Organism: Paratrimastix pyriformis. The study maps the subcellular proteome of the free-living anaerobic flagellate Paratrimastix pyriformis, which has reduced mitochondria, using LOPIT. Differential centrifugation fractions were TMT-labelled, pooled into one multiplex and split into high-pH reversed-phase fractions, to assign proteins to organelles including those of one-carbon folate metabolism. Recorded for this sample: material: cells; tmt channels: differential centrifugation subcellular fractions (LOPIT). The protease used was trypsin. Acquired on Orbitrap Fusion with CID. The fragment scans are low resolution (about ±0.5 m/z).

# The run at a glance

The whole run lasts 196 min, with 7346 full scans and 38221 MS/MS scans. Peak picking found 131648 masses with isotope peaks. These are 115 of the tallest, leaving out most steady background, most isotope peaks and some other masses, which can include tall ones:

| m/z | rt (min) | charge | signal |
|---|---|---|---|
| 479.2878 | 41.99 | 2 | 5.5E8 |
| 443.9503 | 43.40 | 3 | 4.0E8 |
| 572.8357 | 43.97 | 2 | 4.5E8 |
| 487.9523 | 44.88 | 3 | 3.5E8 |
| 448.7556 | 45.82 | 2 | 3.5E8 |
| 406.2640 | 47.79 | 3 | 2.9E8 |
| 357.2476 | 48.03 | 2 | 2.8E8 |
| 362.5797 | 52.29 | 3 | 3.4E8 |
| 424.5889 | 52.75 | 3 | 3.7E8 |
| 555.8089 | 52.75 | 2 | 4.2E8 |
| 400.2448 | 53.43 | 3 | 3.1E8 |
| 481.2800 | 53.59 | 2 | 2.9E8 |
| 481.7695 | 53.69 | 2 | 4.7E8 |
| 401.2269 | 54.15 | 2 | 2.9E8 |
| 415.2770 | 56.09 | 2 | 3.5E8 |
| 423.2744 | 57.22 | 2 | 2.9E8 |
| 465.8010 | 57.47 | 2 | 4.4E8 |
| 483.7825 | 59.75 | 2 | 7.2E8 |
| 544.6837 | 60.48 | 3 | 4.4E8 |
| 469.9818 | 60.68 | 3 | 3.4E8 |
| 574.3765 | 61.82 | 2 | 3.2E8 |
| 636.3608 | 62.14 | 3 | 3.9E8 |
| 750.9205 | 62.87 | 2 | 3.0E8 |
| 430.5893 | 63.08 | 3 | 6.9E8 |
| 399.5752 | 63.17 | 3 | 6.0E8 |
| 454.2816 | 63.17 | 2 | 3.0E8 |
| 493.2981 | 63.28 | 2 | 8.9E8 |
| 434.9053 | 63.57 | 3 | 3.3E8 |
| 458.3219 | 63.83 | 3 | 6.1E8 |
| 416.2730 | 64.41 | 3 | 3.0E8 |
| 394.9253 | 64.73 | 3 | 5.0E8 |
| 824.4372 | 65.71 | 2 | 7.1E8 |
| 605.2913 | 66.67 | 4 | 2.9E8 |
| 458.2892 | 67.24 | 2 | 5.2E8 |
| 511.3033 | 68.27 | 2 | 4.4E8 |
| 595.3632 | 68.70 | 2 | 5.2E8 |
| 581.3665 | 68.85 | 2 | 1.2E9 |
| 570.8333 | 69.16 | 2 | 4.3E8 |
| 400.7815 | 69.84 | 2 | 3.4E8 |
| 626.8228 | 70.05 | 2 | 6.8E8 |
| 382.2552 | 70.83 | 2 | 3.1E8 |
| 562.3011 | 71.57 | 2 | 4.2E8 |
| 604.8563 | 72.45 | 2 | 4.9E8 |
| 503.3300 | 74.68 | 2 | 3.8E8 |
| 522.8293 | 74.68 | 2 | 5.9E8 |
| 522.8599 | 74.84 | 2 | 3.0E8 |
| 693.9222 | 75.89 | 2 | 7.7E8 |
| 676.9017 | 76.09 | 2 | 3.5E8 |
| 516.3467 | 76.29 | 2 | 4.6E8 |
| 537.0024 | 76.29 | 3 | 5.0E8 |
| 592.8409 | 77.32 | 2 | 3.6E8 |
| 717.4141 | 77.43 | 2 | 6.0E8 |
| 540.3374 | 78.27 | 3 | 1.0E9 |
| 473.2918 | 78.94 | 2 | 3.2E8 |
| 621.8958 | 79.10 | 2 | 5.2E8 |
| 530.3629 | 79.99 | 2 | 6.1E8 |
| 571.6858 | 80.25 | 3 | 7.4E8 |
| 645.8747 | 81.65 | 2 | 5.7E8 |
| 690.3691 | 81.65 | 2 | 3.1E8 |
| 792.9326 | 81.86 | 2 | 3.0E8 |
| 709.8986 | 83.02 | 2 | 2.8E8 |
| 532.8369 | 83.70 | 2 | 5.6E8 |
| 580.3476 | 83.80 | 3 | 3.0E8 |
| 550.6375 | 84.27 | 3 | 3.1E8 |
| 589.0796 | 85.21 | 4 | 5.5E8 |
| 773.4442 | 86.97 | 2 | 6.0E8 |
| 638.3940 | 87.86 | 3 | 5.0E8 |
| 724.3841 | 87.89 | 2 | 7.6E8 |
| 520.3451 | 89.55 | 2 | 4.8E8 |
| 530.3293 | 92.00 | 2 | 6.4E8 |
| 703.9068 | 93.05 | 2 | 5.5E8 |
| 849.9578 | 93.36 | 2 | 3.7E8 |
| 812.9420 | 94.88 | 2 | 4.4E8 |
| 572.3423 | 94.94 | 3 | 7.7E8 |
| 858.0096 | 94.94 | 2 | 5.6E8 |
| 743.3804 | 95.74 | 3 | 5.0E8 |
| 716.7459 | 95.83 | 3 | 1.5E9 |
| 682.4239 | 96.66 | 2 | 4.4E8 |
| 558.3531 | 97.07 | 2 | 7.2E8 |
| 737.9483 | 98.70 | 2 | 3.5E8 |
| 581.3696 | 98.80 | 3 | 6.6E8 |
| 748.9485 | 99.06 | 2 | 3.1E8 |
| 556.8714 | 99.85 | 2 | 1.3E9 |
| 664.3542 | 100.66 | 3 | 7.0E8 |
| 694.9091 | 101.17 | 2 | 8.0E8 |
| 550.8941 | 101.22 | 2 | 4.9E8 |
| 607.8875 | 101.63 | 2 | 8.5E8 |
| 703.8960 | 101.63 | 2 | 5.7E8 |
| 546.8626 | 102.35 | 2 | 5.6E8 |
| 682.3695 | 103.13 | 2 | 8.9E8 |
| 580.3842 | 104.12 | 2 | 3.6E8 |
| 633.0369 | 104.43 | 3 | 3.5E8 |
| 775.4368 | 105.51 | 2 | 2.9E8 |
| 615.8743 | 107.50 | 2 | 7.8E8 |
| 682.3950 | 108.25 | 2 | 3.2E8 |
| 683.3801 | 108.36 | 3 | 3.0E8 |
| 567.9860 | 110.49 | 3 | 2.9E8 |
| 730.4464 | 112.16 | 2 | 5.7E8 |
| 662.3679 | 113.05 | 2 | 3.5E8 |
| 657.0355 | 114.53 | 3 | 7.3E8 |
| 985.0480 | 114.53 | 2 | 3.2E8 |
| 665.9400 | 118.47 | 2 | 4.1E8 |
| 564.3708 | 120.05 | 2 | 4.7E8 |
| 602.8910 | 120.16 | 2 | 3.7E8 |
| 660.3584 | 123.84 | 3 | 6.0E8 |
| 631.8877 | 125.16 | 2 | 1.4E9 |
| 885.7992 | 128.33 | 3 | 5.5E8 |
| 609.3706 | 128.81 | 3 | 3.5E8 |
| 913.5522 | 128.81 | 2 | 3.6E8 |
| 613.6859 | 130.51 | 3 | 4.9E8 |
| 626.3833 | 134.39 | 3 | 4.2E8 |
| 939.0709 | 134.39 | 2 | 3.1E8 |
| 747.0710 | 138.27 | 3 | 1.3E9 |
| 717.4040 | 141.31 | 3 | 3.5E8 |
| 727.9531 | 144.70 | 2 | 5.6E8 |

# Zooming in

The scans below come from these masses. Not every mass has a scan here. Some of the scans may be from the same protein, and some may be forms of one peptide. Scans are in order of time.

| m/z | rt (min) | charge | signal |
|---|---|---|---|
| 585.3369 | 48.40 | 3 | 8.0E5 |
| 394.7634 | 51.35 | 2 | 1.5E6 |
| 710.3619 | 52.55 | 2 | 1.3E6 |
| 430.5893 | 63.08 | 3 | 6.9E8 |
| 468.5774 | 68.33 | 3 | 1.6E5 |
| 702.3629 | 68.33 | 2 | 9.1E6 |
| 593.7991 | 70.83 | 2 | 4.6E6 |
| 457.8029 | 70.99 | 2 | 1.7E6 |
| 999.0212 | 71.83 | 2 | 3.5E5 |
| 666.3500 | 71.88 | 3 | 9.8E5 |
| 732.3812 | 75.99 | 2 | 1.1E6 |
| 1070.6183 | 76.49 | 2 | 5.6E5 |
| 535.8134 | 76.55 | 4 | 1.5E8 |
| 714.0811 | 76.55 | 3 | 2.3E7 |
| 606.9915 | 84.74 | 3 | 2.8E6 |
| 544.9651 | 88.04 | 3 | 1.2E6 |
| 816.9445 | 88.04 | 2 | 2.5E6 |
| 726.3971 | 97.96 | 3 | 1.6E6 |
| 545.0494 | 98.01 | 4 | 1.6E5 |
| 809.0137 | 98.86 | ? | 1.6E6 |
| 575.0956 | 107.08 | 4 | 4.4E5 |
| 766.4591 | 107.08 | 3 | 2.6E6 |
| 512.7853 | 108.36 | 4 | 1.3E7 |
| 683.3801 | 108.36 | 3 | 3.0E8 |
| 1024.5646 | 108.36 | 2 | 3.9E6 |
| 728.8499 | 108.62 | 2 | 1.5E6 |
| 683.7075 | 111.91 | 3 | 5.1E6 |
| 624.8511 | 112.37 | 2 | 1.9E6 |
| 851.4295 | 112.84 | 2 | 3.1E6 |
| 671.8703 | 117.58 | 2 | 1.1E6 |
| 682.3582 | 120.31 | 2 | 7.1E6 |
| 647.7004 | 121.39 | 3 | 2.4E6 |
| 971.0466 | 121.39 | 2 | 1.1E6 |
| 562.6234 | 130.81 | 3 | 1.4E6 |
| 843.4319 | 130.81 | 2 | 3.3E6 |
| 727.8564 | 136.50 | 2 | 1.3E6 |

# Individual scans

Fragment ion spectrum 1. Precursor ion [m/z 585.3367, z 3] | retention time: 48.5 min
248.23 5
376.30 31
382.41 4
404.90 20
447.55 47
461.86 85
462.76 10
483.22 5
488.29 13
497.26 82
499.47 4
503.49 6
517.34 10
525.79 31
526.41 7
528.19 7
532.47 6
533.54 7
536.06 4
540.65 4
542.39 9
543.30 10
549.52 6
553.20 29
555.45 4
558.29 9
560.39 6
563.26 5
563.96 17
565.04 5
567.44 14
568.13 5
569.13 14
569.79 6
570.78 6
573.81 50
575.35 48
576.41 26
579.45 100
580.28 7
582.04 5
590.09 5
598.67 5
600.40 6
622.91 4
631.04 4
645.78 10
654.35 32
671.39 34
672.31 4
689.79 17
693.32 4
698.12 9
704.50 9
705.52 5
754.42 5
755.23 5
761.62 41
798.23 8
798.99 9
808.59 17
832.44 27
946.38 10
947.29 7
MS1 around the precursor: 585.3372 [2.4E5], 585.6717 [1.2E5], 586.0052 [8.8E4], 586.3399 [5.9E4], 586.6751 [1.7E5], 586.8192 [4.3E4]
Suggested sequence: (tmt)-VTIQHNAGEQAK(tmt) (99%)
Protein: NAD(P) transhydrogenase, mitochondrial (PAPYR_8461, B0F474)
What each peak is: 376.30 [y1] | 404.90 [b5^2+ or y9^3+] | 461.86 [b6^2+] | 488.29 [b7-H2O^2+] | 497.26 [b7^2+] | 525.79 [b8^2+] | 542.39 [y8^2+] | 543.30 [b3] | 558.29 [y3-NH3] | 575.35 [y3] | 579.45 [prec-H2O^3+] | 645.78 [b10-NH3^2+ or b10-H2O^2+] | 654.35 [b10^2+] | 671.39 [b4] | 672.31 [b4 iso1] | 689.79 [b11^2+] | 704.50 [y4 or y11-H2O^2+] | 808.59 [b5] | 832.44 [y6] | 946.38 [y7] | 947.29 [y7 iso1]

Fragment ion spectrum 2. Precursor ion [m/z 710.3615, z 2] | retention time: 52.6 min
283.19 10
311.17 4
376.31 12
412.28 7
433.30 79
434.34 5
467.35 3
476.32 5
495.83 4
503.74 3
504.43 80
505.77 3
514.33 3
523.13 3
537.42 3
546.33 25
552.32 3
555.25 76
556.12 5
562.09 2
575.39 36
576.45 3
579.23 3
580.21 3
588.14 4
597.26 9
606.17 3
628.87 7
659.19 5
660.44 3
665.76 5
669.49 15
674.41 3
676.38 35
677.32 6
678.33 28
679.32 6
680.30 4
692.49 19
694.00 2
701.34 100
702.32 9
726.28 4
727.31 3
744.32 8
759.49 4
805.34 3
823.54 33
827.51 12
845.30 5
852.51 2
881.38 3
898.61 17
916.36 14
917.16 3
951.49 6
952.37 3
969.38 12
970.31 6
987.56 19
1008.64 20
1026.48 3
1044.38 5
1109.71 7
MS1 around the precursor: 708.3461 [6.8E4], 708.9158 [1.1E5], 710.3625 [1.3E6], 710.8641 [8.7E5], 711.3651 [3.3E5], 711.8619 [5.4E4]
Suggested sequence: YFTGQM(ox)TAAGK(tmt) (99%)
Protein: NAD(P) transhydrogenase, mitochondrial (PAPYR_8461, B0F474)
What each peak is: 283.19 [a2] | 311.17 [b2] | 376.31 [y1] | 433.30 [y2] | 434.34 [y2 iso1] | 504.43 [y3] | 546.33 [y9-H2O^2+] | 555.25 [y9^2+] | 575.39 [y4] | 576.45 [y4 iso1] | 579.23 [b5-H2O] | 597.26 [b5] | 676.38 [y5] | 677.32 [y5 iso1] | 701.34 [prec-H2O^2+] | 726.28 [b6-H2O] | 744.32 [b6] | 823.54 [y6] | 827.51 [b7-H2O] | 845.30 [b7] | 898.61 [b8-H2O] | 916.36 [b8] | 917.16 [b8 iso1] | 951.49 [y7] | 952.37 [y7 iso1] | 969.38 [b9-H2O] | 987.56 [b9] | 1008.64 [y8] | 1026.48 [b10-H2O] | 1044.38 [b10] | 1109.71 [y9]

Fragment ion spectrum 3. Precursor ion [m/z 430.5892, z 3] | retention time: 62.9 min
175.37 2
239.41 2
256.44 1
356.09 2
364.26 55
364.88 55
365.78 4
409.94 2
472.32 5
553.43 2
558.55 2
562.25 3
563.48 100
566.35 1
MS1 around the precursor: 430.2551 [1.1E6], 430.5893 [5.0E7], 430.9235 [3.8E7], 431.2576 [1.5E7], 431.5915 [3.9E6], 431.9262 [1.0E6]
Suggested sequence: (tmt)-AFDVRPTVR (75%)
Protein: NAD(P) transhydrogenase, mitochondrial (PAPYR_8461, B0F474), if the peptide is right
What each peak is: 364.26 [y6^2+] | 472.32 [y4] | 558.55 [b8^2+] | 563.48 [b3]

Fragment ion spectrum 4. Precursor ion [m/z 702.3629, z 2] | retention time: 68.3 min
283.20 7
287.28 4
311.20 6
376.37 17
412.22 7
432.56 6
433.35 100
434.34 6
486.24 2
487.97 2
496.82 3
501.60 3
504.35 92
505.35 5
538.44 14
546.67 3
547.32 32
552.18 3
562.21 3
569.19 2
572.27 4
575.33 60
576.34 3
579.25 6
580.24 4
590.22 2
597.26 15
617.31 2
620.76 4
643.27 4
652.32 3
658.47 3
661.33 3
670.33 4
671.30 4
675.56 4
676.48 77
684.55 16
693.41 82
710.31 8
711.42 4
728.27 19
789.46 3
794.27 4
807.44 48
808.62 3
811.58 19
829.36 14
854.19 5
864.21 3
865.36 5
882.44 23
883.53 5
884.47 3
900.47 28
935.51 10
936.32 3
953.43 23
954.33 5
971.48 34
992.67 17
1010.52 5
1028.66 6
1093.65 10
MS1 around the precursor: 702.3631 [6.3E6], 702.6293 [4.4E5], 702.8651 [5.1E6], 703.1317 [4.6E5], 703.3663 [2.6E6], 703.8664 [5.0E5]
Compared with scan 2, this peptide measures about 16.00 Da lighter. Recurring here: scan 2's b2, b5, y1, y2, y3, y4 and y5. Shifted by that mass: scan 2's b6 to 728.27, b7 to 829.36, b8 to 900.47, b9 to 971.48, y6 to 807.44.
Suggested sequence: YFTGQMTAAGK(tmt) (99%)
Protein: NAD(P) transhydrogenase, mitochondrial (PAPYR_8461, B0F474)
What each peak is: 283.20 [a2] | 311.20 [b2] | 376.37 [y1] | 412.22 [b3] | 433.35 [y2] | 434.34 [y2 iso1] | 496.82 [y8^2+] | 504.35 [y3] | 505.35 [y3 iso1] | 538.44 [y9-H2O^2+] | 547.32 [y9^2+] | 575.33 [y4] | 576.34 [y4 iso1] | 579.25 [b5-H2O] | 597.26 [b5] | 658.47 [y5-H2O] | 676.48 [y5] | 693.41 [prec-H2O^2+] | 710.31 [b6-H2O] | 728.27 [b6] | 789.46 [y6-H2O] | 807.44 [y6] | 808.62 [y6 iso1] | 829.36 [b7] | 882.44 [b8-H2O] | 900.47 [b8] | 935.51 [y7] | 936.32 [y7 iso1] | 953.43 [b9-H2O] | 954.33 [b9-H2O iso1] | 971.48 [b9] | 992.67 [y8] | 1010.52 [b10-H2O] | 1093.65 [y9]

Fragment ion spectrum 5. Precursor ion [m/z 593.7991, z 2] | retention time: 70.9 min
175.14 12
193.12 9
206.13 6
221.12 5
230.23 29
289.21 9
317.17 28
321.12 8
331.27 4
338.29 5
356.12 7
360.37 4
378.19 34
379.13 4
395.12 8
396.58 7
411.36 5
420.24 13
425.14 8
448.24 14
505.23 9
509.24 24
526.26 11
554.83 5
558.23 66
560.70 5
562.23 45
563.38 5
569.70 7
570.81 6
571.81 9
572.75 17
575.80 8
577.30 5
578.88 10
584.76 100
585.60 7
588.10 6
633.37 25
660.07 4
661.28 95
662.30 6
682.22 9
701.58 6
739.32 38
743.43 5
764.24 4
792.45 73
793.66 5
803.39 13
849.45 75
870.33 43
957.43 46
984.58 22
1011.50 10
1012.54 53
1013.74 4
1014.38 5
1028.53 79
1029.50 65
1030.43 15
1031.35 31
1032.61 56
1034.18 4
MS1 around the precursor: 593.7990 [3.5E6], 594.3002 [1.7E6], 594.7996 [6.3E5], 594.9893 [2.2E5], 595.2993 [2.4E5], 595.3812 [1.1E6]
Suggested sequence: (tmt)-SMGGVMGYR (99%)
Protein: NAD(P) transhydrogenase, mitochondrial (PAPYR_8461, B0F474)
What each peak is: 175.14 [y1] | 289.21 [a1] | 317.17 [b1] | 321.12 [y2-NH3] | 338.29 [y2] | 378.19 [y3-NH3] | 379.13 [y3-NH3 iso1] | 395.12 [y3] | 420.24 [a2] | 448.24 [b2] | 505.23 [b3] | 509.24 [y4-NH3] | 526.26 [y4] | 562.23 [b4] | 563.38 [b4 iso1] | 584.76 [prec-H2O^2+] | 633.37 [a5] | 661.28 [b5] | 662.30 [b5 iso1] | 682.22 [y6] | 739.32 [y7] | 792.45 [b6] | 849.45 [b7] | 870.33 [y8] | 1012.54 [b8]

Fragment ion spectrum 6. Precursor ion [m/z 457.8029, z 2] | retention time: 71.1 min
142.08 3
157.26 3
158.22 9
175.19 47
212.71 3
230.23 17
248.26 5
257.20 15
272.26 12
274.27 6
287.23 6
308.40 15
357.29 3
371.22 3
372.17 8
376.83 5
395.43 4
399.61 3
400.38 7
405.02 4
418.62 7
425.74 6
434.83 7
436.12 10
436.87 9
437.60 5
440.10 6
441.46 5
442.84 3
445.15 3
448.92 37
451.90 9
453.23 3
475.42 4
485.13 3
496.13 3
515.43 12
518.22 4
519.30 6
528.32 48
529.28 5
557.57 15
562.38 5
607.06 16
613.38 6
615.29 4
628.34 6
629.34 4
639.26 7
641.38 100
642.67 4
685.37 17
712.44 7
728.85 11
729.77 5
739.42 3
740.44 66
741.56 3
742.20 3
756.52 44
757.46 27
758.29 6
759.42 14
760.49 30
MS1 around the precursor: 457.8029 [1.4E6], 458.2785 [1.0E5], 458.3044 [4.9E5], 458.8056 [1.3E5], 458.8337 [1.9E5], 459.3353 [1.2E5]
Suggested sequence: (tmt)-GLGAIVR (50%)
Protein: NAD(P) transhydrogenase, mitochondrial (PAPYR_8461, B0F474), if the peptide is right
What each peak is: 158.22 [y1-NH3] | 175.19 [y1] | 257.20 [y2-NH3] | 274.27 [y2] | 287.23 [b1] | 400.38 [b2] | 448.92 [prec-H2O^2+] | 515.43 [y5] | 528.32 [b4] | 529.28 [b4 iso1] | 641.38 [b5] | 740.44 [b6] | 741.56 [b6 iso1]

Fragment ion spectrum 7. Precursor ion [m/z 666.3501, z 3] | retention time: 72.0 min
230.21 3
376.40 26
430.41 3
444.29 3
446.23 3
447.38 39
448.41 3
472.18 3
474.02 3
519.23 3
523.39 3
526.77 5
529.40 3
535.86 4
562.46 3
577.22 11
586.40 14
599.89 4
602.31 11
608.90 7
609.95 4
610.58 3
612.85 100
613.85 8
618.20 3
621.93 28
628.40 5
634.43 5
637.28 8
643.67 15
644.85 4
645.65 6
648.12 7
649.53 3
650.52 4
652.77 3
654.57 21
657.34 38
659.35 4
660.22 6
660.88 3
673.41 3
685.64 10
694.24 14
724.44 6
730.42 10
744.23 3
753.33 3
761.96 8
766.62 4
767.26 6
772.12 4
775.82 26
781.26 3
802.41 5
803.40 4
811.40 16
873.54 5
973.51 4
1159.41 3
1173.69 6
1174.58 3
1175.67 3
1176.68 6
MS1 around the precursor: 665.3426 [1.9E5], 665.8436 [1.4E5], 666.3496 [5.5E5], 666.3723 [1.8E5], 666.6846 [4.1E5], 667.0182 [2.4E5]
Suggested sequence: (tmt)-TVNVTEDGNGGGGYAK(tmt) (99%)
Protein: NAD(P) transhydrogenase, mitochondrial (PAPYR_8461, B0F474)
What each peak is: 376.40 [y1] | 447.38 [y2] | 448.41 [y2 iso1] | 523.39 [b8^2+] | 608.90 [b10^2+] | 610.58 [y3] | 643.67 [b4] | 644.85 [b4 iso1] | 685.64 [b13-H2O^2+] | 694.24 [b13^2+] | 724.44 [y5] | 775.82 [b14^2+ or y14-H2O^2+] | 811.40 [b15^2+] | 873.54 [b6]

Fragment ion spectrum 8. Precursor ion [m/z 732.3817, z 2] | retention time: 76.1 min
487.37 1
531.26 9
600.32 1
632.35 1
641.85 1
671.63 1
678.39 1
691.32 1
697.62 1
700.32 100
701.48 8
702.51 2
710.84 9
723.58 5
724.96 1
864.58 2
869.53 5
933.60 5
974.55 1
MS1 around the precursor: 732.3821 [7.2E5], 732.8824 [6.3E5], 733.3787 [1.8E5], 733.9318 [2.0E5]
Suggested sequence: (tmt)-GTVIAM(ox)DC(cam)VPR (90%)
Protein: NAD(P) transhydrogenase, mitochondrial (PAPYR_8461, B0F474)
What each peak is: 531.26 [y4] | 723.58 [prec-H2O^2+] | 933.60 [b7]

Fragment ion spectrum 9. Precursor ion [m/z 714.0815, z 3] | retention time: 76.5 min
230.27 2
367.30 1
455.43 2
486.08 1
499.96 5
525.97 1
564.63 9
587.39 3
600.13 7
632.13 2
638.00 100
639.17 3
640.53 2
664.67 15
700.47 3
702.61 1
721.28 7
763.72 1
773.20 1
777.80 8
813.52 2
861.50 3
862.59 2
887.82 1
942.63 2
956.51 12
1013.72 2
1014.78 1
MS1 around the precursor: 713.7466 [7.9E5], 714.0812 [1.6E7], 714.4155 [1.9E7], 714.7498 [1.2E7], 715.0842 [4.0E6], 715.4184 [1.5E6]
Suggested sequence: (tmt)-HPQLGVHEAELLK(tmt)PN (99%)
Protein: NAD(P) transhydrogenase, mitochondrial (PAPYR_8461, B0F474)
What each peak is: 230.27 [y2] | 367.30 [b1] | 499.96 [b7^2+] | 564.63 [b8^2+] | 587.39 [y3] | 600.13 [b9^2+] | 638.00 [b13^3+] | 664.67 [b10^2+] | 700.47 [y4] | 777.80 [b12^2+] | 813.52 [y5] | 861.50 [b6] | 862.59 [b6 iso1] | 942.63 [y6] | 956.51 [b13^2+] | 1013.72 [y7] | 1014.78 [y7 iso1]

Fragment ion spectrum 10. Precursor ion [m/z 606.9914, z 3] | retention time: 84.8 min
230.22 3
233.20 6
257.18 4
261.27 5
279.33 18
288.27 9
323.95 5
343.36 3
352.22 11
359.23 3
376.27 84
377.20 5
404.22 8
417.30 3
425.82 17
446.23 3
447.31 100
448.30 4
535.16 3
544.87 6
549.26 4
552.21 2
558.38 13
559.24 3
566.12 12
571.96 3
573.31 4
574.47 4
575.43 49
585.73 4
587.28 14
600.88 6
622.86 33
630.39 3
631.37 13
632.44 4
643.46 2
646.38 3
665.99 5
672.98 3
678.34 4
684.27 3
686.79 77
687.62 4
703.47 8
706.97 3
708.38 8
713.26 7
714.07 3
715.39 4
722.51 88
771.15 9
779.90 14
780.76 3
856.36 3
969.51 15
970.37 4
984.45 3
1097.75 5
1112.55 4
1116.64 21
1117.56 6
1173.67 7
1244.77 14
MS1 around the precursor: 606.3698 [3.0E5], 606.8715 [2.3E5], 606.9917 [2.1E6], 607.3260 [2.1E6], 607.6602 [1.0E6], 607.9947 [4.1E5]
Suggested sequence: FIEAEHELFGAQAK(tmt) (99%)
Protein: NAD(P) transhydrogenase, mitochondrial (PAPYR_8461, B0F474)
What each peak is: 233.20 [a2] | 261.27 [b2] | 288.27 [y3^2+] | 352.22 [y5^2+] | 376.27 [y1] | 377.20 [y1 iso1] | 425.82 [y6^2+] | 447.31 [y2] | 448.30 [y2 iso1] | 558.38 [y3-NH3 or y13^3+] | 575.43 [y3] | 587.28 [b10^2+] | 622.86 [b11^2+] | 646.38 [y4] | 686.79 [b12^2+] | 703.47 [y5] | 715.39 [y11^2+] | 722.51 [b13^2+] | 771.15 [y12-H2O^2+] | 779.90 [y12^2+] | 856.36 [b7] | 969.51 [b8] | 970.37 [b8 iso1] | 1116.64 [b9] | 1117.56 [b9 iso1] | 1173.67 [b10] | 1244.77 [b11]

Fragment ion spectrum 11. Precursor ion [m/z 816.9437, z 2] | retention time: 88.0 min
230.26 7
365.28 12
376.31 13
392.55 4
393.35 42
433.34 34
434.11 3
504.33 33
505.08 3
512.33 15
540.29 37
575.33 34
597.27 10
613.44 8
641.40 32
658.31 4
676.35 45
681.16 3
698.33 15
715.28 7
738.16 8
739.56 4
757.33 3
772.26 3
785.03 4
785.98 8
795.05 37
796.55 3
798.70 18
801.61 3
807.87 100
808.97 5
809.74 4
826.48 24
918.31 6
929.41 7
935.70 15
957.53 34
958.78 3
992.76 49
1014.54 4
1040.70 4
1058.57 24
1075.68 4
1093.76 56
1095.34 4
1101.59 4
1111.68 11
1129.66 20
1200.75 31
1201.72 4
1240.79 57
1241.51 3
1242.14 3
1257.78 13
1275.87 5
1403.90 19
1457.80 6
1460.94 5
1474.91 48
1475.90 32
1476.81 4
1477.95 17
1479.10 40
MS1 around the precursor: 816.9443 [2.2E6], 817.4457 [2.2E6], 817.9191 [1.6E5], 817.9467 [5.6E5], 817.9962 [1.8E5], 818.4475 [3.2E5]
Relative to scan 4, this peptide measures about 229.16 Da heavier. The peaks in common include that scan's y1, y2, y3, y4, y5, y7, y8 and y9. Shifted by that mass: that scan's b2 to 540.29, b3 to 641.40, b5 to 826.48, b6 to 957.53, b7 to 1058.57.
Suggested sequence: (tmt)-YFTGQMTAAGK(tmt) (99%)
Protein: NAD(P) transhydrogenase, mitochondrial (PAPYR_8461, B0F474)
What each peak is: 365.28 [a1] | 376.31 [y1] | 393.35 [b1] | 433.34 [y2] | 504.33 [y3] | 512.33 [a2] | 540.29 [b2] | 575.33 [y4] | 613.44 [a3] | 641.40 [b3] | 676.35 [y5] | 698.33 [b4] | 807.87 [prec-H2O^2+] | 826.48 [b5] | 935.70 [y7] | 957.53 [b6] | 992.76 [y8] | 1040.70 [b7-H2O] | 1058.57 [b7] | 1075.68 [y9-H2O] | 1093.76 [y9] | 1101.59 [a8] | 1111.68 [b8-H2O] | 1129.66 [b8] | 1200.75 [b9] | 1201.72 [b9 iso1] | 1240.79 [y10] | 1257.78 [b10]

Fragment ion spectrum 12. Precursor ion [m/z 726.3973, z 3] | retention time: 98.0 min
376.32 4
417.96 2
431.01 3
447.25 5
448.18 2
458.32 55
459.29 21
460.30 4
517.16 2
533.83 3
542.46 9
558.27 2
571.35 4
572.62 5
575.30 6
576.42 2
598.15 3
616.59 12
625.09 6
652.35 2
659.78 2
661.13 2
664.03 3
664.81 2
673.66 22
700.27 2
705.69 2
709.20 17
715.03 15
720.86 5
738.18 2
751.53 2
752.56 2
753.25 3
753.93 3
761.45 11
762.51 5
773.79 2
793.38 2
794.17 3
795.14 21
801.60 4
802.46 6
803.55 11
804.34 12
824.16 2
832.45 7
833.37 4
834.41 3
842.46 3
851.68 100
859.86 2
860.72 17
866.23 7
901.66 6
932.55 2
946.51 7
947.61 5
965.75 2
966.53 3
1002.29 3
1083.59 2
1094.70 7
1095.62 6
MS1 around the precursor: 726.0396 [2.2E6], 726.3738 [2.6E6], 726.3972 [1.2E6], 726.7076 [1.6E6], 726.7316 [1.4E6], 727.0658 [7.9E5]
Compared with scan 1, the neutral mass is about 423.18 Da heavier. Recurring here: scan 1's y1, y3, y6, y7 and y8^2+. Shifted by that mass, divided by the ion's charge: scan 1's b4 to 1094.70 (b8 here), b6^2+ to 673.66 (b10^2+ here), b7^2+ to 709.20 (b11^2+ here).
Suggested sequence: (tmt)-FGFAVTIQ(deam)HNAGEQAK(tmt) (95%)
Protein: NAD(P) transhydrogenase, mitochondrial (PAPYR_8461, B0F474)
What each peak is: 376.32 [y1] | 447.25 [y2] | 542.46 [y8^2+] | 575.30 [y3] | 576.42 [y3 iso1] | 616.59 [b9^2+] | 652.35 [b4] | 673.66 [b10^2+] | 709.20 [b11^2+] | 751.53 [b5] | 761.45 [y5] | 762.51 [y5 iso1] | 832.45 [y6] | 833.37 [y6 iso1] | 946.51 [y7] | 1083.59 [y8] | 1094.70 [b8] | 1095.62 [b8 iso1]

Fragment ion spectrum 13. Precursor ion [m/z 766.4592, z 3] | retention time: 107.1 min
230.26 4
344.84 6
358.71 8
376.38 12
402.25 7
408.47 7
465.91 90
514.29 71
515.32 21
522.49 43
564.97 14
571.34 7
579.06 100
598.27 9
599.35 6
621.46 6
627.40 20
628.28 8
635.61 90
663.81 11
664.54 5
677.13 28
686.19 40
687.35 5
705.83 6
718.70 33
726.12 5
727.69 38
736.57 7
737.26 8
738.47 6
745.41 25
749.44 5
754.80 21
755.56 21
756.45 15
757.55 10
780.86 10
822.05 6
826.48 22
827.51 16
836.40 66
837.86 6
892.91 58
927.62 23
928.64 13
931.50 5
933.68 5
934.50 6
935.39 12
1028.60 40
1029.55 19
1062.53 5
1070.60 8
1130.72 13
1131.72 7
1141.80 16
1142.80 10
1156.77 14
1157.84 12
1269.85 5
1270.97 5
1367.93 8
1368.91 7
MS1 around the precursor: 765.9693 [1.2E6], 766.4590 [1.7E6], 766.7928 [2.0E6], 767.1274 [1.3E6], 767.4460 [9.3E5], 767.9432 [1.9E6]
Suggested sequence: (tmt)-K(tmt)EVDIIITTAQIPNQR (99%)
Protein: NAD(P) transhydrogenase, mitochondrial (PAPYR_8461, B0F474)
What each peak is: 358.71 [b2^2+] | 408.47 [b3^2+] | 465.91 [b4^2+] | 514.29 [y4] | 515.32 [y4 iso1] | 522.49 [b5^2+] | 571.34 [y10^2+] | 579.06 [b6^2+] | 627.40 [y5] | 628.28 [y5 iso1] | 635.61 [b7^2+] | 677.13 [b8-H2O^2+] | 686.19 [b8^2+] | 727.69 [b9-H2O^2+] | 736.57 [b9^2+] | 826.48 [y7] | 836.40 [b11^2+] | 892.91 [b12^2+] | 927.62 [y8] | 928.64 [y8 iso1] | 1028.60 [y9] | 1029.55 [y9 iso1] | 1141.80 [y10] | 1142.80 [y10 iso1] | 1156.77 [b6] | 1157.84 [b6 iso1] | 1269.85 [b7] | 1367.93 [y12] | 1368.91 [y12 iso1]

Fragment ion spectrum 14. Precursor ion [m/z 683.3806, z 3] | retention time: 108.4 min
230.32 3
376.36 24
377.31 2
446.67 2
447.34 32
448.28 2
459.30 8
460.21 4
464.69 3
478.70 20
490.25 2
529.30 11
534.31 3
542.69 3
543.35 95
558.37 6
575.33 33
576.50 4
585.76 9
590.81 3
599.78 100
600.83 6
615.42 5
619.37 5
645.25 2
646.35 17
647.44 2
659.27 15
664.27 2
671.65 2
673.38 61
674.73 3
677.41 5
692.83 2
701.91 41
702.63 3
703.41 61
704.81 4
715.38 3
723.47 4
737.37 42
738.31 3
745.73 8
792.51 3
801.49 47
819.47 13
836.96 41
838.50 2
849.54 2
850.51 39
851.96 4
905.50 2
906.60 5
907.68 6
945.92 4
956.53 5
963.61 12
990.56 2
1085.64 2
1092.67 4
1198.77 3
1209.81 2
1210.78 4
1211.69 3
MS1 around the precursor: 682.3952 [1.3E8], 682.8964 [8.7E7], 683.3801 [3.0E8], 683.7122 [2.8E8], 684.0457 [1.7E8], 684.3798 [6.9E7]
Compared with scan 10, the neutral mass is about 229.17 Da heavier. The peaks in common include scan 10's y1, y2, y3, y4, y5 and y11^2+. Moved by the same mass, divided by the ion's charge: that scan's b2 to 490.25, b7 to 1085.64, b8 to 1198.77, b10^2+ to 701.91, b11^2+ to 737.37.
Suggested sequence: (tmt)-FIEAEHELFGAQAK(tmt) (99%)
Protein: NAD(P) transhydrogenase, mitochondrial (PAPYR_8461, B0F474)
What each peak is: 376.36 [y1] | 447.34 [y2] | 448.28 [y2 iso1] | 478.70 [b6^2+] | 490.25 [b2] | 534.31 [b7-H2O^2+] | 543.35 [b7^2+] | 575.33 [y3] | 576.50 [y3 iso1] | 590.81 [b8-H2O^2+] | 599.78 [b8^2+] | 615.42 [y9^2+] | 619.37 [b3] | 646.35 [y4] | 647.44 [y4 iso1] | 673.38 [b9^2+] | 692.83 [b10-H2O^2+] | 701.91 [b10^2+] | 703.41 [y5] | 715.38 [y11^2+] | 737.37 [b11^2+] | 801.49 [b12^2+ or b5-H2O] | 819.47 [b5] | 850.51 [y6] | 956.53 [b6] | 963.61 [y7] | 1085.64 [b7] | 1092.67 [y8] | 1198.77 [b8]

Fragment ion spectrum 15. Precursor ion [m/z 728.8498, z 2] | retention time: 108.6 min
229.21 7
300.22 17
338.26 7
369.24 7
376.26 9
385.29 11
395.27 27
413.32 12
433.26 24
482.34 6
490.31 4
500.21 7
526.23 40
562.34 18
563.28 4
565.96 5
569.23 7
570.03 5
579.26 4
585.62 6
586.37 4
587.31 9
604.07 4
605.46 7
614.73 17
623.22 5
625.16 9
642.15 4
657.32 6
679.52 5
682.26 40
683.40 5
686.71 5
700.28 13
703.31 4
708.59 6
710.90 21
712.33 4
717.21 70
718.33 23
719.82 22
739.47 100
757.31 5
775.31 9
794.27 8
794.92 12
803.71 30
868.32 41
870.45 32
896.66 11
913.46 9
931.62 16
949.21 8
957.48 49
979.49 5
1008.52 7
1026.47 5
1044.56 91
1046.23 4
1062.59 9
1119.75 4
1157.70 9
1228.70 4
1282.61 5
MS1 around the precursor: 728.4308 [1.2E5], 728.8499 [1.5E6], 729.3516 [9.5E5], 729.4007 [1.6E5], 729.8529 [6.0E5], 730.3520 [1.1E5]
Relative to scan 5, this peptide measures about 270.10 Da heavier. The peaks in common include that scan's y2, y4, y6, y7 and y8. Moved by the same mass: that scan's b1 to 587.31 (b6 here), b3 to 775.31 (b8 here), b5 to 931.62 (b10 here), b6 to 1062.59 (b11 here), b8 to 1282.61 (b13 here).
Suggested sequence: LDALSSMGGVMGYR (99%)
Protein: NAD(P) transhydrogenase, mitochondrial (PAPYR_8461, B0F474)
What each peak is: 229.21 [b2] | 300.22 [b3] | 338.26 [y2] | 385.29 [a4] | 395.27 [y3 or b4-H2O] | 413.32 [b4] | 482.34 [b5-H2O] | 500.21 [b5] | 526.23 [y4] | 569.23 [b6-H2O] | 579.26 [y11^2+] | 587.31 [b6] | 614.73 [y12^2+] | 682.26 [y6] | 683.40 [y6 iso1] | 719.82 [prec-H2O^2+] | 739.47 [y7] | 775.31 [b8] | 870.45 [y8] | 913.46 [b10-H2O] | 931.62 [b10] | 957.48 [y9] | 1026.47 [y10-H2O] | 1044.56 [y10] | 1062.59 [b11] | 1157.70 [y11] | 1228.70 [y12] | 1282.61 [b13]

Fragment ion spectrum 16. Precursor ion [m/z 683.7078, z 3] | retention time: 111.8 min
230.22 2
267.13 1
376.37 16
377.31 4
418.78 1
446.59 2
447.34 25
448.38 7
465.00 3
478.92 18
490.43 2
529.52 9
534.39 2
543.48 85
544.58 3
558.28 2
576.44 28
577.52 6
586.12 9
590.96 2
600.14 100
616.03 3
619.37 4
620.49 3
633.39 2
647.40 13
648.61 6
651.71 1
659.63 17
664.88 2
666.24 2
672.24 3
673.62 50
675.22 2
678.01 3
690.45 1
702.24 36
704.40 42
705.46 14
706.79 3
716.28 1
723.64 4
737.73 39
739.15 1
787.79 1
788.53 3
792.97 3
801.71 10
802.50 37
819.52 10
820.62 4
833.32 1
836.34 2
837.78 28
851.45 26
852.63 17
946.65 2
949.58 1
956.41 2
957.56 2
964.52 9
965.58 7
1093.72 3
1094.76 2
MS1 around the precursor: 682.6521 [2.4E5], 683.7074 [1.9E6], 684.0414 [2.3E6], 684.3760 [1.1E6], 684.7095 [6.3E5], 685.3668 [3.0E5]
Compared with scan 14, this peptide measures about 0.98 Da heavier. Shared peaks include scan 14's b6^2+, b7^2+, b8^2+, b9^2+, b10^2+, b11^2+, y1 and y2.
Suggested sequence: (tmt)-FIEAEHELFGAQ(deam)AK(tmt) (98%)
Protein: NAD(P) transhydrogenase, mitochondrial (PAPYR_8461, B0F474)
What each peak is: 376.37 [y1] | 447.34 [y2] | 448.38 [y2 iso1] | 478.92 [b6^2+] | 534.39 [b7-H2O^2+] | 543.48 [b7^2+] | 576.44 [y3] | 577.52 [y3 iso1] | 590.96 [b8-H2O^2+] | 600.14 [b8^2+] | 616.03 [y9^2+] | 619.37 [b3] | 647.40 [y4] | 673.62 [b9^2+] | 678.01 [prec-H2O^3+] | 702.24 [b10^2+] | 704.40 [y5] | 705.46 [y5 iso1] | 737.73 [b11^2+] | 792.97 [b12-H2O^2+] | 819.52 [b5] | 820.62 [b5 iso1] | 837.78 [b13^2+] | 851.45 [y6] | 852.63 [y6 iso1] | 964.52 [y7] | 1093.72 [y8] | 1094.76 [y8 iso1]

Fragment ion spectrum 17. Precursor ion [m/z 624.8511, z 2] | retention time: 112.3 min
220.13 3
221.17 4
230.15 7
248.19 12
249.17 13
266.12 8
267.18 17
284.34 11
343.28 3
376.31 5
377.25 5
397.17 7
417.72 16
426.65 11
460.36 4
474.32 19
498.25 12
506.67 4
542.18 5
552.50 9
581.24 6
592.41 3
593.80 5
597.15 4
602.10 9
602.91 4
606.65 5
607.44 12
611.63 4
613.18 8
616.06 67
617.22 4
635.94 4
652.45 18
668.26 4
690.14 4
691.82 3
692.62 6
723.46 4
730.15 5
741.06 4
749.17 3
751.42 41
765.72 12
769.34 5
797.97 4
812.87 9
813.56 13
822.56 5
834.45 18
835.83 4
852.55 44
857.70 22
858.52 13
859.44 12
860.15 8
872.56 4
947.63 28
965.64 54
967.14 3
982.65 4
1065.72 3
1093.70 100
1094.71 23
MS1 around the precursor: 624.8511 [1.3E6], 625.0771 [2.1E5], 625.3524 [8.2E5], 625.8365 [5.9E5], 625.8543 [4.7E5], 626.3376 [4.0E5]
Suggested sequence: (tmt)-FGFAVTIQH (99%)
Protein: NAD(P) transhydrogenase, mitochondrial (PAPYR_8461, B0F474)
What each peak is: 266.12 [y2-H2O] | 267.18 [y2-NH3] | 284.34 [y2] | 397.17 [y3] | 498.25 [y4] | 616.06 [prec-H2O^2+] | 652.45 [b4] | 723.46 [a5] | 751.42 [b5] | 834.45 [b6-H2O] | 852.55 [b6] | 872.56 [y8] | 947.63 [b7-H2O] | 965.64 [b7] | 1065.72 [a8] | 1093.70 [b8] | 1094.71 [b8 iso1]

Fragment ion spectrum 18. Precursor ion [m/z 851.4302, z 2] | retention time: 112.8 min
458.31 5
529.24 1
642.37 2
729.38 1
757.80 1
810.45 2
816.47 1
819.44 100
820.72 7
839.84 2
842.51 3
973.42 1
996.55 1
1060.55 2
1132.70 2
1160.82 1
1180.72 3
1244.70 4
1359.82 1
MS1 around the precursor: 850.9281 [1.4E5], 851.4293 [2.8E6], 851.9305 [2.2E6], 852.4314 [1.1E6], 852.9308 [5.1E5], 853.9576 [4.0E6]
Suggested sequence: (tmt)-LDALSSMGGVM(ox)GYR (75%); else (tmt)-LDALSSM(ox)GGVMGYR (15%)
Same sequence; the site is what is uncertain.
Protein: NAD(P) transhydrogenase, mitochondrial (PAPYR_8461, B0F474)
What each peak is under the best match: 458.31 [b2] | 642.37 [b4] | 816.47 [b6] | 842.51 [prec-H2O^2+] | 1244.70 [y12]

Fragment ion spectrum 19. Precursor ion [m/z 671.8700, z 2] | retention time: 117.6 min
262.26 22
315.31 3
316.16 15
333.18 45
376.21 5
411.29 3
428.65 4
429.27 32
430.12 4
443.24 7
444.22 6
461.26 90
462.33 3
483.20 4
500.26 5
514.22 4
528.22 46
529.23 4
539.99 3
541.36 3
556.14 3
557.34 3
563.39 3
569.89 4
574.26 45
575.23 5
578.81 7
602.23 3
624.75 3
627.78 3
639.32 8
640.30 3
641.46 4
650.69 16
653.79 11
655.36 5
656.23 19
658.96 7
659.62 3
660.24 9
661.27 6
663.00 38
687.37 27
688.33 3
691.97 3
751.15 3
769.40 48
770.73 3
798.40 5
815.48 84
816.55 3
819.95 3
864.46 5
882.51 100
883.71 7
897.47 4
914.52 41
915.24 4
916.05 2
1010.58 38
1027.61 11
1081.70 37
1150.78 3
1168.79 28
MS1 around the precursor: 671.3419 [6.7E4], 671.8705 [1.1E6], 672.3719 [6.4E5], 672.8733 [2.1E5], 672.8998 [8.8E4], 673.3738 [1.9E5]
Suggested sequence: DAELVQLLQASR (99%)
Protein: NAD(P) transhydrogenase, mitochondrial (PAPYR_8461, B0F474)
What each peak is: 262.26 [y2] | 316.16 [b3] | 333.18 [y3] | 411.29 [b4-H2O] | 429.27 [b4] | 430.12 [b4 iso1] | 443.24 [y4-H2O] | 461.26 [y4] | 462.33 [y4 iso1] | 500.26 [a5] | 528.22 [b5] | 529.23 [b5 iso1] | 557.34 [y5-NH3] | 574.26 [y5] | 575.23 [y5 iso1] | 578.81 [y10^2+] | 639.32 [b6-NH3] | 640.30 [b6-NH3 iso1] | 656.23 [b6] | 663.00 [prec-H2O^2+] | 687.37 [y6] | 688.33 [y6 iso1] | 769.40 [b7] | 798.40 [y7-NH3] | 815.48 [y7] | 816.55 [y7 iso1] | 864.46 [b8-H2O] | 882.51 [b8] | 897.47 [y8-NH3] | 914.52 [y8] | 1010.58 [b9] | 1027.61 [y9] | 1081.70 [b10] | 1168.79 [b11]

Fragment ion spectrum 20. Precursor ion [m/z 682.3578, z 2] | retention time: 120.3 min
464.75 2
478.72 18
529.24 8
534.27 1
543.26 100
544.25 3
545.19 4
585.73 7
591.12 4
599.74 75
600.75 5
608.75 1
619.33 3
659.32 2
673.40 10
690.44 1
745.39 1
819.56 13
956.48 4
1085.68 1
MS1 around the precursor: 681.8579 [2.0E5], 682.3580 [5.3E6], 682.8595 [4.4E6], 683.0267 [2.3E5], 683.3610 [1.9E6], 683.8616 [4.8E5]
Against scan 14, this peptide measures about 684.42 Da lighter. Recurring here: that scan's b3, b5, b6, b6^2+, b7, b7^2+ and b8^2+.
Suggested sequence: (tmt)-FIEAEHELF (99%)
Protein: NAD(P) transhydrogenase, mitochondrial (PAPYR_8461, B0F474)
What each peak is: 478.72 [b6^2+] | 543.26 [b7^2+] | 545.19 [y4] | 599.74 [b8^2+] | 619.33 [b3] | 673.40 [prec-H2O^2+] | 690.44 [b4] | 819.56 [b5] | 956.48 [b6] | 1085.68 [b7]

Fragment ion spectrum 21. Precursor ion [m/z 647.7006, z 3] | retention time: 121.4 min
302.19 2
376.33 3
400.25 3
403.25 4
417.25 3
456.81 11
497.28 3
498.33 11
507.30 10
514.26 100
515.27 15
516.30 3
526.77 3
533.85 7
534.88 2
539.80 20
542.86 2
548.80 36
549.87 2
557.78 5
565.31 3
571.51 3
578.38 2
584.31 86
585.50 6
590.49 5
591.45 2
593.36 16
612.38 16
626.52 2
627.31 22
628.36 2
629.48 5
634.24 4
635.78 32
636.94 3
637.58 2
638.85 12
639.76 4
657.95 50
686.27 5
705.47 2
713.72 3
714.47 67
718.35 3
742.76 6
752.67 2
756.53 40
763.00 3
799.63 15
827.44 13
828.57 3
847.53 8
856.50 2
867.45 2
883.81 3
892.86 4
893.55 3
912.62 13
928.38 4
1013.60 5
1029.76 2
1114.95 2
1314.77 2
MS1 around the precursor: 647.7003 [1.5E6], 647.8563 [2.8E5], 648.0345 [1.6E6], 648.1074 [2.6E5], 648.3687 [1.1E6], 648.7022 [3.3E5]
Compared with scan 13, this peptide measures about 356.28 Da lighter. Shared peaks include that scan's y4 and y5. Shifted by that mass, divided by the ion's charge: that scan's b11^2+ to 657.95 (b10^2+ here), b12^2+ to 714.47 (b11^2+ here).
Suggested sequence: (tmt)-EVDIIITTAQ(deam)IPNQR (99%)
Protein: NAD(P) transhydrogenase, mitochondrial (PAPYR_8461, B0F474)
What each peak is: 417.25 [y3] | 497.28 [y4-NH3] | 498.33 [b7-H2O^2+] | 507.30 [b7^2+] | 514.26 [y4] | 548.80 [b8-H2O^2+] | 584.31 [b9-H2O^2+] | 593.36 [b9^2+] | 627.31 [y5] | 657.95 [b10^2+] | 686.27 [b4] | 714.47 [b11^2+] | 756.53 [y6] | 763.00 [b12^2+] | 799.63 [b5] | 827.44 [y7] | 828.57 [y7 iso1] | 912.62 [b6] | 928.38 [y8] | 1013.60 [b7] | 1029.76 [y9] | 1314.77 [b10]

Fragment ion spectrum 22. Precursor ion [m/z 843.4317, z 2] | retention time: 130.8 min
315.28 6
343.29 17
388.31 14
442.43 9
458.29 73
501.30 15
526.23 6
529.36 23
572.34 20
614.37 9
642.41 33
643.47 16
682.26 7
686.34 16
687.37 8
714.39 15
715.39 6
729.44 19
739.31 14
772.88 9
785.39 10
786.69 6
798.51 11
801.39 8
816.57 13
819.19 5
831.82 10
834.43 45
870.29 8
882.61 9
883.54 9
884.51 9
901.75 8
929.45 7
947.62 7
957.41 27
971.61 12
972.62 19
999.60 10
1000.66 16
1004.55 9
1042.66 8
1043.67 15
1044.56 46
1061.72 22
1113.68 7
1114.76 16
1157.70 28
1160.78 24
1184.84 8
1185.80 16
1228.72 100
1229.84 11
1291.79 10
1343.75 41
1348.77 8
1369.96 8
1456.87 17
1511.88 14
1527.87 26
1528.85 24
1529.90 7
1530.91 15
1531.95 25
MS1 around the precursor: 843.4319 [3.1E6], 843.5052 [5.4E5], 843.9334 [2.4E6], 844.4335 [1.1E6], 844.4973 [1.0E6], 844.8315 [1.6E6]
Against scan 15, the neutral mass is about 229.16 Da heavier. Recurring here: scan 15's y4, y6, y7, y8, y9, y10, y11 and y12. Shifted by that mass: that scan's b2 to 458.29, b3 to 529.36, b4 to 642.41, b5 to 729.44, b6 to 816.57.
Suggested sequence: (tmt)-LDALSSMGGVMGYR (99%)
Protein: NAD(P) transhydrogenase, mitochondrial (PAPYR_8461, B0F474)
What each peak is: 315.28 [a1] | 343.29 [b1] | 458.29 [b2] | 501.30 [a3] | 526.23 [y4] | 529.36 [b3] | 614.37 [a4] | 642.41 [b4] | 643.47 [b4 iso1] | 682.26 [y6] | 729.44 [b5] | 739.31 [y7] | 798.51 [b6-H2O] | 816.57 [b6] | 834.43 [prec-H2O^2+] | 870.29 [y8] | 929.45 [b7-H2O] | 947.62 [b7] | 957.41 [y9] | 1004.55 [b8] | 1043.67 [b9-H2O] | 1044.56 [y10] | 1061.72 [b9] | 1157.70 [y11] | 1160.78 [b10] | 1228.72 [y12] | 1229.84 [y12 iso1] | 1291.79 [b11] | 1343.75 [y13] | 1348.77 [b12] | 1511.88 [b13]

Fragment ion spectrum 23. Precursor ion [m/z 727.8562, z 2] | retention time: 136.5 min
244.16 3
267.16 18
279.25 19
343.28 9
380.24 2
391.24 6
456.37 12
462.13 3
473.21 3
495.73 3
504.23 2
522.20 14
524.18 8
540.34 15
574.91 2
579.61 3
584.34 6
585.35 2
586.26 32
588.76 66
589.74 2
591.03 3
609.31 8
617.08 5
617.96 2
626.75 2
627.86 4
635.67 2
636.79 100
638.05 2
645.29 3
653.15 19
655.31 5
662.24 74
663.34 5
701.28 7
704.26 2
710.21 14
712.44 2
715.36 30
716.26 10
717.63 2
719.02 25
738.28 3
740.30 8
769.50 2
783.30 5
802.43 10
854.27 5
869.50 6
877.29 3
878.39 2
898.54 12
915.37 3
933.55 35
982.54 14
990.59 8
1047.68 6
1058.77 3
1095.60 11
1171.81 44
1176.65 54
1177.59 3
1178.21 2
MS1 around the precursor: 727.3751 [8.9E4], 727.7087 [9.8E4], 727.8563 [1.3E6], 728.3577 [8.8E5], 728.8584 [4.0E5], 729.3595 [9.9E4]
Suggested sequence: (tmt)-DQIESMGGEFL (99%)
Protein: NAD(P) transhydrogenase, mitochondrial (PAPYR_8461, B0F474)
What each peak is: 279.25 [y2] | 456.37 [b2-NH3] | 473.21 [b2] | 504.23 [y5-H2O] | 522.20 [y5] | 586.26 [b3] | 653.15 [y6] | 715.36 [b4] | 716.26 [b4 iso1] | 719.02 [prec-H2O^2+] | 740.30 [y7] | 802.43 [b5] | 869.50 [y8] | 915.37 [b6-H2O] | 933.55 [b6] | 982.54 [y9] | 990.59 [b7] | 1047.68 [b8] | 1176.65 [b9] | 1177.59 [b9 iso1]

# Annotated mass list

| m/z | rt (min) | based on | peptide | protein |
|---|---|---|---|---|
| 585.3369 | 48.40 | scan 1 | (tmt)-VTIQHNAGEQAK(tmt) | NAD(P) transhydrogenase, mitochondrial (B0F474) |
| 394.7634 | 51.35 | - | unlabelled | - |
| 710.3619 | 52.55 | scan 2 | YFTGQM(ox)TAAGK(tmt) | NAD(P) transhydrogenase, mitochondrial (B0F474) |
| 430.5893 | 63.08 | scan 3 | (tmt)-AFDVRPTVR (uncertain) | NAD(P) transhydrogenase, mitochondrial (B0F474), if the peptide is right |
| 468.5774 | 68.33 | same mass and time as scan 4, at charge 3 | YFTGQMTAAGK(tmt) | NAD(P) transhydrogenase, mitochondrial (B0F474) |
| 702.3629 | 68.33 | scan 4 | YFTGQMTAAGK(tmt) | NAD(P) transhydrogenase, mitochondrial (B0F474) |
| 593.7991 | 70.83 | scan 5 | (tmt)-SMGGVMGYR | NAD(P) transhydrogenase, mitochondrial (B0F474) |
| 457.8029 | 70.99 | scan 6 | (tmt)-GLGAIVR (uncertain) | NAD(P) transhydrogenase, mitochondrial (B0F474), if the peptide is right |
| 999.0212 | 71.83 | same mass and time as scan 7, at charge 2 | (tmt)-TVNVTEDGNGGGGYAK(tmt) | NAD(P) transhydrogenase, mitochondrial (B0F474) |
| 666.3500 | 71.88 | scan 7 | (tmt)-TVNVTEDGNGGGGYAK(tmt) | NAD(P) transhydrogenase, mitochondrial (B0F474) |
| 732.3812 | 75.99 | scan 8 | (tmt)-GTVIAM(ox)DC(cam)VPR | NAD(P) transhydrogenase, mitochondrial (B0F474) |
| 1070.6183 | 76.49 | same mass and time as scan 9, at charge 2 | (tmt)-HPQLGVHEAELLK(tmt)PN | NAD(P) transhydrogenase, mitochondrial (B0F474) |
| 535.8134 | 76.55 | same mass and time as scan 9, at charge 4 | (tmt)-HPQLGVHEAELLK(tmt)PN | NAD(P) transhydrogenase, mitochondrial (B0F474) |
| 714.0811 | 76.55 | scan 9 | (tmt)-HPQLGVHEAELLK(tmt)PN | NAD(P) transhydrogenase, mitochondrial (B0F474) |
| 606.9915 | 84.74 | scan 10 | FIEAEHELFGAQAK(tmt) | NAD(P) transhydrogenase, mitochondrial (B0F474) |
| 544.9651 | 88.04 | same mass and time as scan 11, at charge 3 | (tmt)-YFTGQMTAAGK(tmt) | NAD(P) transhydrogenase, mitochondrial (B0F474) |
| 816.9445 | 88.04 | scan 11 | (tmt)-YFTGQMTAAGK(tmt) | NAD(P) transhydrogenase, mitochondrial (B0F474) |
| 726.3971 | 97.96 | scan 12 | (tmt)-FGFAVTIQ(deam)HNAGEQAK(tmt) | NAD(P) transhydrogenase, mitochondrial (B0F474) |
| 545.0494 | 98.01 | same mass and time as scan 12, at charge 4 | (tmt)-FGFAVTIQ(deam)HNAGEQAK(tmt) | NAD(P) transhydrogenase, mitochondrial (B0F474) |
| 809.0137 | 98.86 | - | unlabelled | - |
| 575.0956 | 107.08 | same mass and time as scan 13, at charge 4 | (tmt)-K(tmt)EVDIIITTAQIPNQR | NAD(P) transhydrogenase, mitochondrial (B0F474) |
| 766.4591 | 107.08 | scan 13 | (tmt)-K(tmt)EVDIIITTAQIPNQR | NAD(P) transhydrogenase, mitochondrial (B0F474) |
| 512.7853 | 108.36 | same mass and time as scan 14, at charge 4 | (tmt)-FIEAEHELFGAQAK(tmt) | NAD(P) transhydrogenase, mitochondrial (B0F474) |
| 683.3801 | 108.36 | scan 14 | (tmt)-FIEAEHELFGAQAK(tmt) | NAD(P) transhydrogenase, mitochondrial (B0F474) |
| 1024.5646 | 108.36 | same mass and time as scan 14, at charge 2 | (tmt)-FIEAEHELFGAQAK(tmt) | NAD(P) transhydrogenase, mitochondrial (B0F474) |
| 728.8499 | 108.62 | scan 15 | LDALSSMGGVMGYR | NAD(P) transhydrogenase, mitochondrial (B0F474) |
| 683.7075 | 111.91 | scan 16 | (tmt)-FIEAEHELFGAQ(deam)AK(tmt) | NAD(P) transhydrogenase, mitochondrial (B0F474) |
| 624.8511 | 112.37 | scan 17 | (tmt)-FGFAVTIQH | NAD(P) transhydrogenase, mitochondrial (B0F474) |
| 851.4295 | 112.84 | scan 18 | (tmt)-LDALSSMGGVM(ox)GYR (site uncertain) | NAD(P) transhydrogenase, mitochondrial (B0F474) |
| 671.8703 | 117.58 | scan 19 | DAELVQLLQASR | NAD(P) transhydrogenase, mitochondrial (B0F474) |
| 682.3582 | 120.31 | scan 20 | (tmt)-FIEAEHELF | NAD(P) transhydrogenase, mitochondrial (B0F474) |
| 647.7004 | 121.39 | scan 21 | (tmt)-EVDIIITTAQ(deam)IPNQR | NAD(P) transhydrogenase, mitochondrial (B0F474) |
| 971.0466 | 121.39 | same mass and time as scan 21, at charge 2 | (tmt)-EVDIIITTAQ(deam)IPNQR | NAD(P) transhydrogenase, mitochondrial (B0F474) |
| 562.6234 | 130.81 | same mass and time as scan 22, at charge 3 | (tmt)-LDALSSMGGVMGYR | NAD(P) transhydrogenase, mitochondrial (B0F474) |
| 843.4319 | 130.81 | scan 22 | (tmt)-LDALSSMGGVMGYR | NAD(P) transhydrogenase, mitochondrial (B0F474) |
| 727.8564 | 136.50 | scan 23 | (tmt)-DQIESMGGEFL | NAD(P) transhydrogenase, mitochondrial (B0F474) |

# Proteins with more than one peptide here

- Scans 1, 2, 4, 5, 7, 8, 9, 10, 11, 12, 13, 14, 15, 16, 17, 18, 19, 20, 21, 22 and 23: 15 peptides of NAD(P) transhydrogenase, mitochondrial (PAPYR_8461, B0F474). These scans cover residues 563-578, 613-627, 639-661, 668-681, 693-703, 743-769 and 775-803 of its 1151 residues. Scans 3 and 6 may belong here too.